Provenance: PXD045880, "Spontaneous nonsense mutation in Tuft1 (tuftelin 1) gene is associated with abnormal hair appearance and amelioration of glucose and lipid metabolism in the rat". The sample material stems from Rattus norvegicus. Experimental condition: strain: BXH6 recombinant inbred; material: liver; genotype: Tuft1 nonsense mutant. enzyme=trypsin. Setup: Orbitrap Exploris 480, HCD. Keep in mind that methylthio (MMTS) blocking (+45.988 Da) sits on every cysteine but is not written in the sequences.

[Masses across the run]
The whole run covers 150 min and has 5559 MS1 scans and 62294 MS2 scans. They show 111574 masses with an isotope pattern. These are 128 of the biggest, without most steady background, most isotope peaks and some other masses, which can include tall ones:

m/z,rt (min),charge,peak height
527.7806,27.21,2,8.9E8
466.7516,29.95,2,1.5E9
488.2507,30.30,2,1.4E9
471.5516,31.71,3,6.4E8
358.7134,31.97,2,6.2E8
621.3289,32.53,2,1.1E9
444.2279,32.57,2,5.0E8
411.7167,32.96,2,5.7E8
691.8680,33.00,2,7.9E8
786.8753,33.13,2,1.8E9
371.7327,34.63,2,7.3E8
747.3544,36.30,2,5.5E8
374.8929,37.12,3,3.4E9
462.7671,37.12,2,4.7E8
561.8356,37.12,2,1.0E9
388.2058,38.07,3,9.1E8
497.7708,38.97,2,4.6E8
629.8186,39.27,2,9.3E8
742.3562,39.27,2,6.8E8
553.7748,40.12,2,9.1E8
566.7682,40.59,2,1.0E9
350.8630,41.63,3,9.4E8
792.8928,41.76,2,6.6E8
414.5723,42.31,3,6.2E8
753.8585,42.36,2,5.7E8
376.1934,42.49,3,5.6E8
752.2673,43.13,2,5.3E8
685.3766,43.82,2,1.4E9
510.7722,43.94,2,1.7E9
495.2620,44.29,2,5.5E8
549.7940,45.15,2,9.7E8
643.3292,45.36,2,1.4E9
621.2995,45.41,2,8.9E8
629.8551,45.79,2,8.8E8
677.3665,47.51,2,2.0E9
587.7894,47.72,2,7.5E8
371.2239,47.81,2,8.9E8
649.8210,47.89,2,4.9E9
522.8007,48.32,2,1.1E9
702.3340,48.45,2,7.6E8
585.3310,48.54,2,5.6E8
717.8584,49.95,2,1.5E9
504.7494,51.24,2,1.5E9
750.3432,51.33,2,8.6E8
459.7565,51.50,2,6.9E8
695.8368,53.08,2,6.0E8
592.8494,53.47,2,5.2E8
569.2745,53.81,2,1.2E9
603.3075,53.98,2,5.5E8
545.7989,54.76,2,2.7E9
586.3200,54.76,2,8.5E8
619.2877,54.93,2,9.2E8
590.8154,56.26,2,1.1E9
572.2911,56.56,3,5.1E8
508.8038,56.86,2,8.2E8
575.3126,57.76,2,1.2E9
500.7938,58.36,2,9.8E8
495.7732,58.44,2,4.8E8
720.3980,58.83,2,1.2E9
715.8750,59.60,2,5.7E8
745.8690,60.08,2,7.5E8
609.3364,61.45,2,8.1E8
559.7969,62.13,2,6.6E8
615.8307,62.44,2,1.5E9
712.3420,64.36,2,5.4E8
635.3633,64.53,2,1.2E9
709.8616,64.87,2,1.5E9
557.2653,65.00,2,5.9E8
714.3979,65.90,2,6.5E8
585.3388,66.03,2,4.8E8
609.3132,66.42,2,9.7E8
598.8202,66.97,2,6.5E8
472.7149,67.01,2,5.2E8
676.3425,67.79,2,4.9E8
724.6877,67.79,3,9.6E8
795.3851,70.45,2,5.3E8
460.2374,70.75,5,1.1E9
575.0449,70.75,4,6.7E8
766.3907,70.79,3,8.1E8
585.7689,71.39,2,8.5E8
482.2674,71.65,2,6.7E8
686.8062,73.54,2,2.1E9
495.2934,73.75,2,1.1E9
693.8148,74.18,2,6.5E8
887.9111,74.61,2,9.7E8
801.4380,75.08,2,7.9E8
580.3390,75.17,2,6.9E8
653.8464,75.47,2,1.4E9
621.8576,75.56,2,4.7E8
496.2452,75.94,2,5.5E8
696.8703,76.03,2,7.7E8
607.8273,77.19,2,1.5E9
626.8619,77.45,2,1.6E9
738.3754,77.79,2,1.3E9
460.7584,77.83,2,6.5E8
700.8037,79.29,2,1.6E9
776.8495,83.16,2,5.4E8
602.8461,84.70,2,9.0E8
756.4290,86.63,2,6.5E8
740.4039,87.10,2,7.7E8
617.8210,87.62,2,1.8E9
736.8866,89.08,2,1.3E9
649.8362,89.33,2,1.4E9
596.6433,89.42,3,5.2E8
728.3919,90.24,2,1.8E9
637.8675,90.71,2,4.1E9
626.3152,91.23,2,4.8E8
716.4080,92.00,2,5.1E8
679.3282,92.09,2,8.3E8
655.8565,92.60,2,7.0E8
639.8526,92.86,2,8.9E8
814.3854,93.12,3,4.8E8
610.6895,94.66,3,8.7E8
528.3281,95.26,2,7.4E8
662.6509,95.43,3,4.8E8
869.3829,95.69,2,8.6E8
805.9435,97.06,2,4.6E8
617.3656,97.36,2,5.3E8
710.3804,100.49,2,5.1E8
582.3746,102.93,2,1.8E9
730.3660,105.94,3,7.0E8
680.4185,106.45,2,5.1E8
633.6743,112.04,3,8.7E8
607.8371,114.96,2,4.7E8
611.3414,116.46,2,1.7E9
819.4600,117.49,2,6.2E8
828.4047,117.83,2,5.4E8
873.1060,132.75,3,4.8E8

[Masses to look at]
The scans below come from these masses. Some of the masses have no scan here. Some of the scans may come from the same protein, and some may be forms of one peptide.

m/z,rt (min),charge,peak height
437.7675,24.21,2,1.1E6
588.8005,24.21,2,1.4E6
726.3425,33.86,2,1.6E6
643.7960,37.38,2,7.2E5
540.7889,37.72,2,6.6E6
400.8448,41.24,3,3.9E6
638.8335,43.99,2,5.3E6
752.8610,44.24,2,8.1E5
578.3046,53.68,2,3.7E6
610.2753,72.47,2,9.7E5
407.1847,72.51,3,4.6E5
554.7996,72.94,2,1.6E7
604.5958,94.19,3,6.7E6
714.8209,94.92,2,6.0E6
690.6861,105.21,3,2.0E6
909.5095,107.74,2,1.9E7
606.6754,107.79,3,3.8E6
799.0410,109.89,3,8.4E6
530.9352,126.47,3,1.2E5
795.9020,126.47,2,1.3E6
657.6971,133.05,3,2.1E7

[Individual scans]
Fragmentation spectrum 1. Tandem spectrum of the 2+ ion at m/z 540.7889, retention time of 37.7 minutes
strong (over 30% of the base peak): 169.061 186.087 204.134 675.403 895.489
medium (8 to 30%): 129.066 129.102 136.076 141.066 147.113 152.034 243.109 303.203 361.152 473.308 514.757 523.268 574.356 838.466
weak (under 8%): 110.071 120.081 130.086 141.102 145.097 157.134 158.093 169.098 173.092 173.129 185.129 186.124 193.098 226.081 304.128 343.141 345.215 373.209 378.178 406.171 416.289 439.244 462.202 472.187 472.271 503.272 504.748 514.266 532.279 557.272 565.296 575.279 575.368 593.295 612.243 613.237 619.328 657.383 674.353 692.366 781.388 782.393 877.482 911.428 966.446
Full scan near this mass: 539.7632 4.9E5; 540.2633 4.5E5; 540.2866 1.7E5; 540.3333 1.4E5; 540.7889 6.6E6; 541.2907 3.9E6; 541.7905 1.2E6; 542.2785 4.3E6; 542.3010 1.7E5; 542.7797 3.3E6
Best candidate: GQGYTTGLVGK (confidence 0.99)
From: Steryl-sulfatase (Sts, P15589)
Interpreted peaks: 129.102 = y1-H2O+, 130.086 = y1-NH3+, 136.076 = imm. Y, 147.113 = y1+, 158.093 = a2+, 169.061 = b2-NH3+, 186.087 = b2+, 186.124 = y2-H2O+, 204.134 = y2+, 226.081 = b3-NH3+, 243.109 = b3+, 303.203 = y3+, 373.209 = int. TTGL, 378.178 = a4+, 406.171 = b4+, 416.289 = y4+, 439.244 = y9-H2O++, 473.308 = y5+, 503.272 = y10-H2O++, 532.279 = p-NH3++, 574.356 = y6+, 675.403 = y7+, 838.466 = y8+, 877.482 = y9-H2O+, 895.489 = y9+

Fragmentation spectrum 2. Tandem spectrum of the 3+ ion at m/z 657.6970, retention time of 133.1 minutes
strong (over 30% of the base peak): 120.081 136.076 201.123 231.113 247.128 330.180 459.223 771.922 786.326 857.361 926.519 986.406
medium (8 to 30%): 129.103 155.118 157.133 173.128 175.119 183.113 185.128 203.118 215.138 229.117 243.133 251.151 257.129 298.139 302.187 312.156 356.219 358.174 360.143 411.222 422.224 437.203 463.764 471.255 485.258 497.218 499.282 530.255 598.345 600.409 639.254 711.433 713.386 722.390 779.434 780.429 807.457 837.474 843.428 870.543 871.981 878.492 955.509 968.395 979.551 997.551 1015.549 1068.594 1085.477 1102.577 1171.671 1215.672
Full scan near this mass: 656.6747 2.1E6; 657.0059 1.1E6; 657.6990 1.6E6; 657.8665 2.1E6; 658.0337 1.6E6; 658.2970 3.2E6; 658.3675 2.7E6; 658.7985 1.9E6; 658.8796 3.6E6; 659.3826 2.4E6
Best candidate: EVSLVEVLSHASVWLFR (confidence 0.99)
From: UDP-glucuronosyltransferase 1A5 (Ugt1a5, Q64638)
Interpreted peaks: 120.081 = imm. F, 175.119 = y1+, 201.123 = a2+, 229.117 = b2+, 298.139 = b3-H2O+, 411.222 = b4-H2O+, 499.282 = y8-H2O++, 713.386 = y12-H2O++, 722.390 = y12++, 771.922 = y13++, 807.457 = y6+, 871.981 = y15++, 878.492 = y7+, 997.551 = y8-H2O+, 1015.549 = y8+, 1102.577 = y9+, 1215.672 = y10+

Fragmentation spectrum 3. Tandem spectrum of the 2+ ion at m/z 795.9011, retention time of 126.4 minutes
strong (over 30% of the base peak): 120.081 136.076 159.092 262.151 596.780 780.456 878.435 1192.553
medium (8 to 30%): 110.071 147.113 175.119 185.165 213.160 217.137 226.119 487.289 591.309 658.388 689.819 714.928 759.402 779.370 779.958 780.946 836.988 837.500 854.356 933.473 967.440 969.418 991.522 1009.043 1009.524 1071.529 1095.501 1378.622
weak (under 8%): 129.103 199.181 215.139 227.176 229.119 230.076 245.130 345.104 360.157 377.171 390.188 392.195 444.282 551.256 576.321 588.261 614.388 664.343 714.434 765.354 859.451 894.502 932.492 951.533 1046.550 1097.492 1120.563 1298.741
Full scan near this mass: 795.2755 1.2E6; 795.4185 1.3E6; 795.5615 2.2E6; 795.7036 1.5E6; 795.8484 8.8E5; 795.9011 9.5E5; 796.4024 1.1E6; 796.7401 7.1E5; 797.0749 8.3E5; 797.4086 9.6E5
Best candidate: VLWPQLCEALNMK (confidence 0.99)
From: Signal transducer and activator of transcription 5A (Stat5a, Q62771) (or a close relative)
Interpreted peaks: 129.103 = y1-H2O+, 147.113 = y1+, 159.092 = imm. W, 185.165 = a2+, 213.160 = b2+, 392.195 = y3+, 576.321 = y5+, 588.261 = y10-NH3++, 596.780 = y10++, 689.819 = y11++, 854.356 = y7+, 967.440 = y8+, 1095.501 = y9+, 1192.553 = y10+, 1378.622 = y11+

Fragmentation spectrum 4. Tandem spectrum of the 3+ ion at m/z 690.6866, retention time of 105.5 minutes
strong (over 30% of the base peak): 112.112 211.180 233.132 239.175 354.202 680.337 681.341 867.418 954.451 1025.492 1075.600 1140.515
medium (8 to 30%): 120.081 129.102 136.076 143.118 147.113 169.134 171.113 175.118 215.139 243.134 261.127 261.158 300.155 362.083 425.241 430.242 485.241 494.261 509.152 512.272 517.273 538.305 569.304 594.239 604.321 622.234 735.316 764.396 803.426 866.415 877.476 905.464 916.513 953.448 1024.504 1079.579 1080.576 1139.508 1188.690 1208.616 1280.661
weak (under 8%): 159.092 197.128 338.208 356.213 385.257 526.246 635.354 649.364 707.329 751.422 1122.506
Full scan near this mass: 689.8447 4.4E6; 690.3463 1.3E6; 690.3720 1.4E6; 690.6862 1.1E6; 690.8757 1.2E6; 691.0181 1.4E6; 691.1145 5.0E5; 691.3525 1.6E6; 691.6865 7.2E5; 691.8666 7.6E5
Best candidate: M(ox)IPCDFLIPVQTQHPIR (confidence 0.90)
From: Glucose-6-phosphate isomerase (Gpi, Q6P6V0)
Interpreted peaks: 120.081 = imm. F, 175.118 = y1+, 197.128 = b2-CH4SO+, 233.132 = a2+, 261.127 = b2+, 385.257 = y3+, 538.305 = y9++, 751.422 = y6+, 905.464 = y15++, 1075.600 = y9+, 1188.690 = y10+

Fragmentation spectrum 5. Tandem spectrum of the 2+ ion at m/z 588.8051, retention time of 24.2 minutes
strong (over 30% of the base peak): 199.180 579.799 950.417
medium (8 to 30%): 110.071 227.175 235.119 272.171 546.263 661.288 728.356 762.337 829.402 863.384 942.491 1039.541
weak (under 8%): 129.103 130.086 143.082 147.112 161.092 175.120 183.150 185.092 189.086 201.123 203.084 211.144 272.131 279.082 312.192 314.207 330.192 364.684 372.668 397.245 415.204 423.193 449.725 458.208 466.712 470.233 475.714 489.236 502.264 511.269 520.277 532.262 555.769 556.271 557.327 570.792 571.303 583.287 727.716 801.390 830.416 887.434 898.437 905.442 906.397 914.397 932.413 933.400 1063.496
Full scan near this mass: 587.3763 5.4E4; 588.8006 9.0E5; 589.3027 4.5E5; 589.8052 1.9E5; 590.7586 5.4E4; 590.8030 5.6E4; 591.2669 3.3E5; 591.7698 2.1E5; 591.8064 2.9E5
Best candidate: HPLTPETEPR (confidence 0.99)
From: Steryl-sulfatase (Sts, P15589)
Interpreted peaks: 110.071 = imm. H, 175.120 = y1+, 235.119 = b2+, 272.171 = y2+, 312.192 = int. PLT, 330.192 = b3-H2O+, 364.684 = y6++, 415.204 = y7++, 502.264 = y4+, 511.269 = y9-H2O++, 520.277 = y9++, 579.799 = p-H2O++, 728.356 = y6+, 829.402 = y7+, 887.434 = b8-H2O+, 905.442 = b8+, 942.491 = y8+, 1039.541 = y9+

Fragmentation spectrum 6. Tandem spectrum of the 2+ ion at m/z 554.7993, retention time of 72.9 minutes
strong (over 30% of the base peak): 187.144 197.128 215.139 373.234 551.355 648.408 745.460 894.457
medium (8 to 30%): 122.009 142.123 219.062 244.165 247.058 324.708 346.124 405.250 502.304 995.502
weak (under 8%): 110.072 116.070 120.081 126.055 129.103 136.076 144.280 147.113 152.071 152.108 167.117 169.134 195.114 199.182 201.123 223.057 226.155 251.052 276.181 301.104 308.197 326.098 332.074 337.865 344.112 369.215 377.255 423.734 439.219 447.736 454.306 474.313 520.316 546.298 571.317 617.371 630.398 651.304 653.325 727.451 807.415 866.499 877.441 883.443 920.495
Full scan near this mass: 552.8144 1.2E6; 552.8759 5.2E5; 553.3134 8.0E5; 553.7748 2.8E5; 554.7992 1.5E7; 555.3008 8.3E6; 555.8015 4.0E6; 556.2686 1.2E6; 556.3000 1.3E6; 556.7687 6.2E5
Best candidate: ITCPPPPIPK (confidence 0.99)
From: Beta-2-glycoprotein 1 (Apoh, P26644)
Interpreted peaks: 129.103 = y1-H2O+, 147.113 = y1+, 167.117 = int. PP-CO, 187.144 = a2+, 195.114 = int. PP, 197.128 = b2-H2O+, 215.139 = b2+, 219.062 = int. CP-CO, 223.057 = int. TC-CO, 226.155 = y2-H2O+, 244.165 = y2+, 247.058 = int. CP, 251.052 = int. TC, 276.181 = y5++, 308.197 = int. PPI, 324.708 = y6++, 344.112 = int. CPP, 346.124 = b3-H2O+, 373.234 = y7++, 405.250 = int. PPPI, 439.219 = y8-NH3++, 447.736 = y8++, 454.306 = y4+, 502.304 = int. PPPPI, 551.355 = y5+, 648.408 = y6+, 745.460 = y7+, 894.457 = y8+, 995.502 = y9+

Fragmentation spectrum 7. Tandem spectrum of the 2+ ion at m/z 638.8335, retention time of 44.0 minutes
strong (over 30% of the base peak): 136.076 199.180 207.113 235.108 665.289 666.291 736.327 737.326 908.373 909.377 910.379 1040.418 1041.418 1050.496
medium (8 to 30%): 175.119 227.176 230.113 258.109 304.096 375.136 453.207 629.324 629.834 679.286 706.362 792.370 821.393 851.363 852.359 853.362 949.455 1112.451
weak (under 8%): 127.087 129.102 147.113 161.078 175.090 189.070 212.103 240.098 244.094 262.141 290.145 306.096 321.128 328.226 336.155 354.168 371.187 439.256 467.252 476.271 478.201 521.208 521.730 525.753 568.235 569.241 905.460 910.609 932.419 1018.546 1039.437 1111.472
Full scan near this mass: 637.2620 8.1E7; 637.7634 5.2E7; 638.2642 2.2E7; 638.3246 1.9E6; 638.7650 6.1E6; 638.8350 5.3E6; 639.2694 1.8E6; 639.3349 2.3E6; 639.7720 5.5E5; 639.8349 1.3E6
Best candidate: LITQDTESELK (confidence 0.90)
From: Signal transducer and activator of transcription 5A (Stat5a, Q62771) (or a close relative)
Interpreted peaks: 129.102 = y1-H2O+, 147.113 = y1+, 199.180 = a2+, 227.176 = b2+, 328.226 = b3+, 439.256 = b4-NH3+, 476.271 = y4+, 525.753 = y9++, 629.834 = p-H2O++, 706.362 = y6+, 821.393 = y7+, 932.419 = y8-NH3+, 949.455 = y8+, 1050.496 = y9+
Likely also present: YAMGDAPDYDR, 2+, precursor 637.26. Ions: 175.119 = y1+, 235.108 = b2+, 290.145 = y2+, 453.207 = y3+, 568.235 = y4+, 665.289 = y5+, 736.327 = y6+, 908.373 = y8+

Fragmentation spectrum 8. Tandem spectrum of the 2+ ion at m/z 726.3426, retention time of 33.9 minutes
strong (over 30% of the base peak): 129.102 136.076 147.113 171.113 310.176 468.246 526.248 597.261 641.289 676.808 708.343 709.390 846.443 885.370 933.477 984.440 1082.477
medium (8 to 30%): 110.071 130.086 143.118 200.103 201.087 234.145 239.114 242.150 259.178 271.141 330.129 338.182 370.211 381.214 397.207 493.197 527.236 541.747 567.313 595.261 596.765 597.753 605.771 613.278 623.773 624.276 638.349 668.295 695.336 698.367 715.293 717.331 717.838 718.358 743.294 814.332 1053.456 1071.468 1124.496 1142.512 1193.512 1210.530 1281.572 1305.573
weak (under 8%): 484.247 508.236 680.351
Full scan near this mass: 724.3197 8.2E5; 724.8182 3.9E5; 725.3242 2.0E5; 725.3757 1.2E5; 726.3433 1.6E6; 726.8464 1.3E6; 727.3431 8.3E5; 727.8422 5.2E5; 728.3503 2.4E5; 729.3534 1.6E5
Best candidate: VAAQCSHAAVSAYK (confidence 0.99)
From: Peptidyl-tRNA hydrolase 2, mitochondrial (Ptrh2, F6S1A7)
Interpreted peaks: 110.071 = imm. H, 129.102 = y1-H2O+, 130.086 = y1-NH3+, 136.076 = imm. Y, 143.118 = a2+, 147.113 = y1+, 171.113 = b2+, 200.103 = int. AQ, 242.150 = b3+, 271.141 = int. AAQ, 310.176 = y2+, 370.211 = b4+, 381.214 = y3+, 468.246 = y4+, 527.236 = b11-H2O++, 567.313 = y5+, 596.765 = y11-H2O++, 597.261 = y11-NH3++, 605.771 = y11++, 638.349 = y6+, 641.289 = y12++, 668.295 = y13-NH3++, 676.808 = y13++, 709.390 = y7+, 717.331 = p-H2O++, 743.294 = b7+, 814.332 = b8+, 846.443 = y8+, 885.370 = b9+, 933.477 = y9+, 984.440 = b10+, 1053.456 = b11-H2O+, 1071.468 = b11+, 1082.477 = y10+, 1124.496 = b12-H2O+, 1142.512 = b12+, 1193.512 = y11-NH3+, 1210.530 = y11+, 1281.572 = y12+, 1305.573 = b13+

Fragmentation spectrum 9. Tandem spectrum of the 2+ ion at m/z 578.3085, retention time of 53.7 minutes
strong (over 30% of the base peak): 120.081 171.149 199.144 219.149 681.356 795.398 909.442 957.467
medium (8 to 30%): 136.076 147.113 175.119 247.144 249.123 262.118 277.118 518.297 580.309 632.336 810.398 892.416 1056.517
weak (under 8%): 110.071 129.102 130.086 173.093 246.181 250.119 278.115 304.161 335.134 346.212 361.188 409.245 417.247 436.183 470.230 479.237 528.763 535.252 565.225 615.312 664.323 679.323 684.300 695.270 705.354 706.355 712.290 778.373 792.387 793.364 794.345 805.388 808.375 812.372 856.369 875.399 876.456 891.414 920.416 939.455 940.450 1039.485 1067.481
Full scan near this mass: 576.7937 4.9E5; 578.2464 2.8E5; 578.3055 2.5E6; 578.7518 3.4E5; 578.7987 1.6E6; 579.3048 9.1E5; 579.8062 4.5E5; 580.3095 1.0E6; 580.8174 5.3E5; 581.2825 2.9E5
Best candidate: VVFETGNYVK (confidence 0.99)
From: UDP-glucuronosyltransferase 1A5 (Ugt1a5, Q64638)
Interpreted peaks: 120.081 = imm. F, 129.102 = y1-H2O+, 130.086 = y1-NH3+, 136.076 = imm. Y, 147.113 = y1+, 171.149 = a2+, 199.144 = b2+, 246.181 = y2+, 249.123 = int. FE-CO, 250.119 = int. NY-CO, 277.118 = int. FE, 278.115 = int. NY, 335.134 = int. GNY, 346.212 = b3+, 409.245 = y3+, 436.183 = int. TGNY, 470.230 = y8-H2O++, 479.237 = y8++, 580.309 = y5+, 615.312 = b6-H2O+, 664.323 = y6-NH3+, 681.356 = y6+, 792.387 = y7-H2O+, 810.398 = y7+, 892.416 = b8-H2O+, 939.455 = y8-H2O+, 957.467 = y8+
Likely also present: VFNYNTLER, 2+, precursor 578.29. Ions: 175.119 = y1+, 247.144 = b2+, 304.161 = y2+, 361.188 = b3+, 417.247 = y3+, 518.297 = y4+, 632.336 = y5+, 795.398 = y6+, 909.442 = y7+, 1056.517 = y8+

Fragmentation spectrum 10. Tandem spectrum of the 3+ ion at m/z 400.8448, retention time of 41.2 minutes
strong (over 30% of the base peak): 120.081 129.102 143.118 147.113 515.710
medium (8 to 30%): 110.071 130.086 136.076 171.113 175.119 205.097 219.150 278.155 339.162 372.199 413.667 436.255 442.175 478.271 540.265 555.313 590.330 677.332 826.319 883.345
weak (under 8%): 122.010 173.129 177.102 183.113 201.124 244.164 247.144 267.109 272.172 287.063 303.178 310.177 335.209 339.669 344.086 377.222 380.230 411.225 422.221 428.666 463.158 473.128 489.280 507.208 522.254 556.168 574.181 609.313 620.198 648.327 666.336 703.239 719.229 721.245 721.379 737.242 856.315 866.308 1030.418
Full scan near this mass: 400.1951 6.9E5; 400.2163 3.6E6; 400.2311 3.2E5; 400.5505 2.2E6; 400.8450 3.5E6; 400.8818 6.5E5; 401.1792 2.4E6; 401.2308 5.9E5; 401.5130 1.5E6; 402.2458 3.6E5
Best candidate: AVFGCHETYK (confidence 0.99)
From: Beta-2-glycoprotein 1 (Apoh, P26644)
Interpreted peaks: 110.071 = imm. H, 120.081 = imm. F, 129.102 = y1-H2O+, 130.086 = y1-NH3+, 136.076 = imm. Y, 143.118 = a2+, 147.113 = y1+, 171.113 = b2+, 177.102 = int. FG-CO, 205.097 = int. FG, 219.150 = int. VF-CO, 247.144 = int. VF, 267.109 = int. HE, 287.063 = int. CH, 310.177 = y2+, 339.162 = y5++, 344.086 = int. GCH, 411.225 = y3+, 413.667 = y6++, 442.175 = y7++, 473.128 = int. GCHE, 515.710 = y8++, 522.254 = y4-H2O+, 540.265 = y4+, 677.332 = y5+, 826.319 = y6+, 866.308 = y7-NH3+, 883.345 = y7+, 1030.418 = y8+

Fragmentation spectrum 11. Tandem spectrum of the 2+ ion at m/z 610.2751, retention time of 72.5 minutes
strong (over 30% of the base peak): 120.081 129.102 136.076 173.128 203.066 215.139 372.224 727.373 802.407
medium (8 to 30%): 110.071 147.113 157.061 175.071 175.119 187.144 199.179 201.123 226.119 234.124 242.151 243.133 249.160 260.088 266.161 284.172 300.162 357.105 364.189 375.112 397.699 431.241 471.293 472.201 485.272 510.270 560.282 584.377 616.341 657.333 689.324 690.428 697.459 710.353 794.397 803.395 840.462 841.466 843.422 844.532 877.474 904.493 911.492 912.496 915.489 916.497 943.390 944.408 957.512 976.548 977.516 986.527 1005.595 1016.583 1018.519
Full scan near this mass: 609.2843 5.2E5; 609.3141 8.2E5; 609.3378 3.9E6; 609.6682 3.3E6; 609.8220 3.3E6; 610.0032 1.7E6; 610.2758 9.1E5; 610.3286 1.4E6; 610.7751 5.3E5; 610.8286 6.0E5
Best candidate: YICHFSFTR (confidence 0.98)
From: UDP-glucuronosyltransferase 1A5 (Ugt1a5, Q64638)
Interpreted peaks: 110.071 = imm. H, 120.081 = imm. F, 136.076 = imm. Y, 175.119 = y1+, 249.160 = a2+, 397.699 = y6++, 472.201 = y7++, 510.270 = y4+, 657.333 = y5+, 794.397 = y6+, 943.390 = y7+

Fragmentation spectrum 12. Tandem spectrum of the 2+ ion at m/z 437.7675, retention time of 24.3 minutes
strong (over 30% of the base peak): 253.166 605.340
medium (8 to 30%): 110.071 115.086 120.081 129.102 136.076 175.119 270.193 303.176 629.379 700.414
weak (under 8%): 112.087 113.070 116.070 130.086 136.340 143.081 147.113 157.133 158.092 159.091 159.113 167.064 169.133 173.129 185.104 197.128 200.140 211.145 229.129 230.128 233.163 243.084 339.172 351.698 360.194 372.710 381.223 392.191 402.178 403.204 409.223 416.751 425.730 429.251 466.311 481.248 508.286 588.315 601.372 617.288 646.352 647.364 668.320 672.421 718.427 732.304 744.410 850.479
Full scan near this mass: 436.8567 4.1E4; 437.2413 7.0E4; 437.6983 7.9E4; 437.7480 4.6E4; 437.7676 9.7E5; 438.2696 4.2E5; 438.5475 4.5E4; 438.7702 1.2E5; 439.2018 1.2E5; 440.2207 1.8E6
Best candidate: LRPVYAR (confidence 0.99)
From: Exosome complex component MTR3 (Exosc6, D3ZW38)
Interpreted peaks: 112.087 = imm. R-NH3, 136.076 = imm. Y, 158.092 = y1-NH3+, 169.133 = int. PV-CO, 175.119 = y1+, 197.128 = int. PV, 229.129 = y2-NH3+, 253.166 = b2-NH3+, 270.193 = b2+, 303.176 = y5++, 360.194 = int. PVY, 372.710 = y6-NH3++, 381.223 = y6++, 392.191 = y3-NH3+, 409.223 = y3+, 429.251 = p-NH3++, 466.311 = b4+, 508.286 = y4+, 588.315 = y5-NH3+, 605.340 = y5+, 629.379 = b5+, 672.421 = a6+, 700.414 = b6+, 744.410 = y6-NH3+

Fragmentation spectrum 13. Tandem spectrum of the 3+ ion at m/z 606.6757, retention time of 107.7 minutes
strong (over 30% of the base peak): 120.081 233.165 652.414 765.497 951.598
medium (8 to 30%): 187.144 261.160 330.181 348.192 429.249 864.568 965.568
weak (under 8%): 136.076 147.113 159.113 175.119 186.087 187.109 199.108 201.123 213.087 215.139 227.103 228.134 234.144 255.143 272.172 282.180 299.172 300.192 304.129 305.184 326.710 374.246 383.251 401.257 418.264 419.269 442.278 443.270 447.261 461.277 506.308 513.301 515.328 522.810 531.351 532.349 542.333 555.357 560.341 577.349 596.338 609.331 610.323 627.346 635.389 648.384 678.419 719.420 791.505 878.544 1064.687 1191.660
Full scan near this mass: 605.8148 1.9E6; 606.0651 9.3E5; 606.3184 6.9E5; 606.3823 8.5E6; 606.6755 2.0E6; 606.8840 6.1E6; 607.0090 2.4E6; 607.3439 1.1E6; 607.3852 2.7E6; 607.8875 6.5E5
Best candidate: TLANLNPESSLFIIASK (confidence 0.99)
From: Glucose-6-phosphate isomerase (Gpi, Q6P6V0)
Interpreted peaks: 120.081 = imm. F, 147.113 = y1+, 187.144 = a2+, 201.123 = y4-NH3++, 215.139 = b2+, 234.144 = y2+, 305.184 = y3+, 418.264 = y4+, 513.301 = b5+, 531.351 = y5+, 596.338 = y11++, 609.331 = b6-H2O+, 610.323 = b6-NH3+, 627.346 = b6+, 678.419 = y6+, 791.505 = y7+, 878.544 = y8+, 965.568 = y9+, 1191.660 = y11+
Likely also present: FISVLPLGLPR, 2+, precursor 606.38. Ions: 175.119 = y1+, 261.160 = b2+, 272.172 = y2+, 348.192 = b3+, 442.278 = y4+, 447.261 = b4+, 560.341 = b5+, 652.414 = y6+, 765.497 = y7+, 864.568 = y8+, 951.598 = y9+, 1064.687 = y10+

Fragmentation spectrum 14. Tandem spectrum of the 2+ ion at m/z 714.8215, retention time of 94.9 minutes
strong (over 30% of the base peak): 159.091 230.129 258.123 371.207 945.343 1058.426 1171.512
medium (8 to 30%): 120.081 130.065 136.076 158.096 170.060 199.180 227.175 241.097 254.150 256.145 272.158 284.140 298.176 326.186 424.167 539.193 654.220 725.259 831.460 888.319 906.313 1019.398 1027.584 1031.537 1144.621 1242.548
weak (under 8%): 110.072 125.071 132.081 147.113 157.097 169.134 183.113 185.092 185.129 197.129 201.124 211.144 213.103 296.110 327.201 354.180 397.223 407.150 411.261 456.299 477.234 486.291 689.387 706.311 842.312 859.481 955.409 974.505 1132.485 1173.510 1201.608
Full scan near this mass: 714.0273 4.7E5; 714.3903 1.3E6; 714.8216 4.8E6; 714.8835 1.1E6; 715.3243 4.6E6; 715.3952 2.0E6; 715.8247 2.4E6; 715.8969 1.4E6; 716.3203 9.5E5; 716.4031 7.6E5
Best candidate: WALLGYADDQCK (confidence 0.99)
From: Glyoxalase domain-containing protein 4 (Glod4, Q5I0D1)
Interpreted peaks: 136.076 = imm. Y, 147.113 = y1+, 159.091 = imm. W, 185.129 = int. AL, 199.180 = int. LL-CO, 227.175 = int. LL, 230.129 = a2+, 258.123 = b2+, 296.110 = y2+, 371.207 = b3+, 424.167 = y3+, 539.193 = y4+, 654.220 = y5+, 725.259 = y6+, 888.319 = y7+, 945.343 = y8+, 1058.426 = y9+, 1171.512 = y10+, 1242.548 = y11+

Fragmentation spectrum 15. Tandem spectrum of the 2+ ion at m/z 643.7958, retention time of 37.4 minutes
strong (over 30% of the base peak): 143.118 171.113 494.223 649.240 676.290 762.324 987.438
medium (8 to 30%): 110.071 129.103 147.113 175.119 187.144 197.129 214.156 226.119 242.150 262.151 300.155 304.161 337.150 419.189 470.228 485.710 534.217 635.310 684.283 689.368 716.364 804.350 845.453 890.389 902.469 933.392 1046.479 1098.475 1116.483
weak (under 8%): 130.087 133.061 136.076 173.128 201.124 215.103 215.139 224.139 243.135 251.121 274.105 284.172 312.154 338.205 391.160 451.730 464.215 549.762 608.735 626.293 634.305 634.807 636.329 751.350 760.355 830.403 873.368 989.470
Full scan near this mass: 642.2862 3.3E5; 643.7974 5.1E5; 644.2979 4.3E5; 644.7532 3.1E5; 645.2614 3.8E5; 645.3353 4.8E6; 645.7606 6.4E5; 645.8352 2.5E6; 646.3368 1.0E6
Best candidate: AVEPQLDDDER (confidence 0.99)
From: Phospholipid transfer protein (Pltp, E9PSP1)
Interpreted peaks: 143.118 = a2+, 171.113 = b2+, 175.119 = y1+, 214.156 = int. QL-CO, 226.119 = int. PQ, 242.150 = int. QL, 300.155 = b3+, 304.161 = y2+, 419.189 = y3+, 485.710 = y8-NH3++, 494.223 = y8++, 534.217 = y4+, 649.240 = y5+, 684.283 = int. PQLDDD, 762.324 = y6+, 890.389 = y7+, 987.438 = y8+, 1098.475 = y9-H2O+, 1116.483 = y9+

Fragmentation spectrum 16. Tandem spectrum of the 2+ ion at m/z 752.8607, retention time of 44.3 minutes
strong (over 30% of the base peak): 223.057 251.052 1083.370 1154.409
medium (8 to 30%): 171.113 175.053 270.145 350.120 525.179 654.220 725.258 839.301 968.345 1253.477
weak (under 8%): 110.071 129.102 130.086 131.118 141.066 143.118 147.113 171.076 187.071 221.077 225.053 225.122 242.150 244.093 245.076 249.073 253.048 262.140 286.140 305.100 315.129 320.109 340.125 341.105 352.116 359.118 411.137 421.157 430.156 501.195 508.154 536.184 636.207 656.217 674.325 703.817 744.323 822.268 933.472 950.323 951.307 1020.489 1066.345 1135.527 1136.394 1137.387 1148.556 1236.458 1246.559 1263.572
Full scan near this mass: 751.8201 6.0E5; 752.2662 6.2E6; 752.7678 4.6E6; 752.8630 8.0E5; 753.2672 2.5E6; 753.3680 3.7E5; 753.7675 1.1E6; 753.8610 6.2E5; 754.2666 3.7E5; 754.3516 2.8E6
Best candidate: LQQDSPFSFHGNK (confidence 0.90)
From: Nuclear pore complex protein Nup50 (Nup50, O08587)
Interpreted peaks: 110.071 = imm. H, 129.102 = y1-H2O+, 130.086 = y1-NH3+, 147.113 = y1+, 225.122 = b2-NH3+, 242.150 = b2+, 1020.489 = y9+, 1135.527 = y10+, 1246.559 = y11-NH3+, 1263.572 = y11+
Likely also present: TCVADENAENCDK, 2+, precursor 752.27. Ions: 251.052 = b2+, 262.140 = y2+, 350.120 = b3+, 411.137 = y3+, 421.157 = b4+, 525.179 = y4+, 536.184 = b5+, 654.220 = y5+, 725.258 = y6+, 839.301 = y7+, 968.345 = y8+, 1083.370 = y9+, 1154.409 = y10+, 1253.477 = y11+

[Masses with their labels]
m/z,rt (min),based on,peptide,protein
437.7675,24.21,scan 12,LRPVYAR,Exosc6
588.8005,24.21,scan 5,HPLTPETEPR,Sts
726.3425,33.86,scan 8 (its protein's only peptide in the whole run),VAAQCSHAAVSAYK,Ptrh2 (rests on one peptide)
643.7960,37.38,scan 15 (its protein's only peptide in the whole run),AVEPQLDDDER,Pltp (rests on one peptide)
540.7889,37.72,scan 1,GQGYTTGLVGK,Sts
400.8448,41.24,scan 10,AVFGCHETYK,Apoh
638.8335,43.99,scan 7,LITQDTESELK,Stat5a (or a close relative)
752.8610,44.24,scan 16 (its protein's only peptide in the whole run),LQQDSPFSFHGNK,Nup50 (rests on one peptide)
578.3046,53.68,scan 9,VVFETGNYVK,Ugt1a5
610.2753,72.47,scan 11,YICHFSFTR,Ugt1a5
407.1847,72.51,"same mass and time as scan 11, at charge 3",YICHFSFTR,Ugt1a5
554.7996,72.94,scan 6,ITCPPPPIPK,Apoh
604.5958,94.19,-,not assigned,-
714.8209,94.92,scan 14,WALLGYADDQCK,Glod4
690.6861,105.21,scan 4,M(ox)IPCDFLIPVQTQHPIR,Gpi
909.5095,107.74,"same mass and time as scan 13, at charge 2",TLANLNPESSLFIIASK,Gpi
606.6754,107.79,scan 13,TLANLNPESSLFIIASK,Gpi
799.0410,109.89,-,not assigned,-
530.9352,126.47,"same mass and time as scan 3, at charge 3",VLWPQLCEALNMK,Stat5a (or a close relative)
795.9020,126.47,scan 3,VLWPQLCEALNMK,Stat5a (or a close relative)
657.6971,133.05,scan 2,EVSLVEVLSHASVWLFR,Ugt1a5

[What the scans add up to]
- Scans 1 and 5: 2 peptides of Steryl-sulfatase (Sts, P15589). These scans cover residues 123-133 and 512-521 of its 577 residues.
- Scans 2, 9 and 11: 3 peptides of UDP-glucuronosyltransferase 1A5 (Ugt1a5, Q64638). These scans cover residues 96-105, 219-227 and 239-255 of its 531 residues.
- Scans 3 and 7: 2 peptides of Signal transducer and activator of transcription 5A (Stat5a, Q62771). These scans cover residues 153-163 and 502-514 of its 793 residues. Each could also come from a close relative.
- Scans 4 and 13: 2 peptides of Glucose-6-phosphate isomerase (Gpi, Q6P6V0). These scans cover residues 195-211 and 401-417 of its 558 residues.
- Scans 6 and 10: 2 peptides of Beta-2-glycoprotein 1 (Apoh, P26644). These scans cover residues 92-101 and 182-191 of its 297 residues.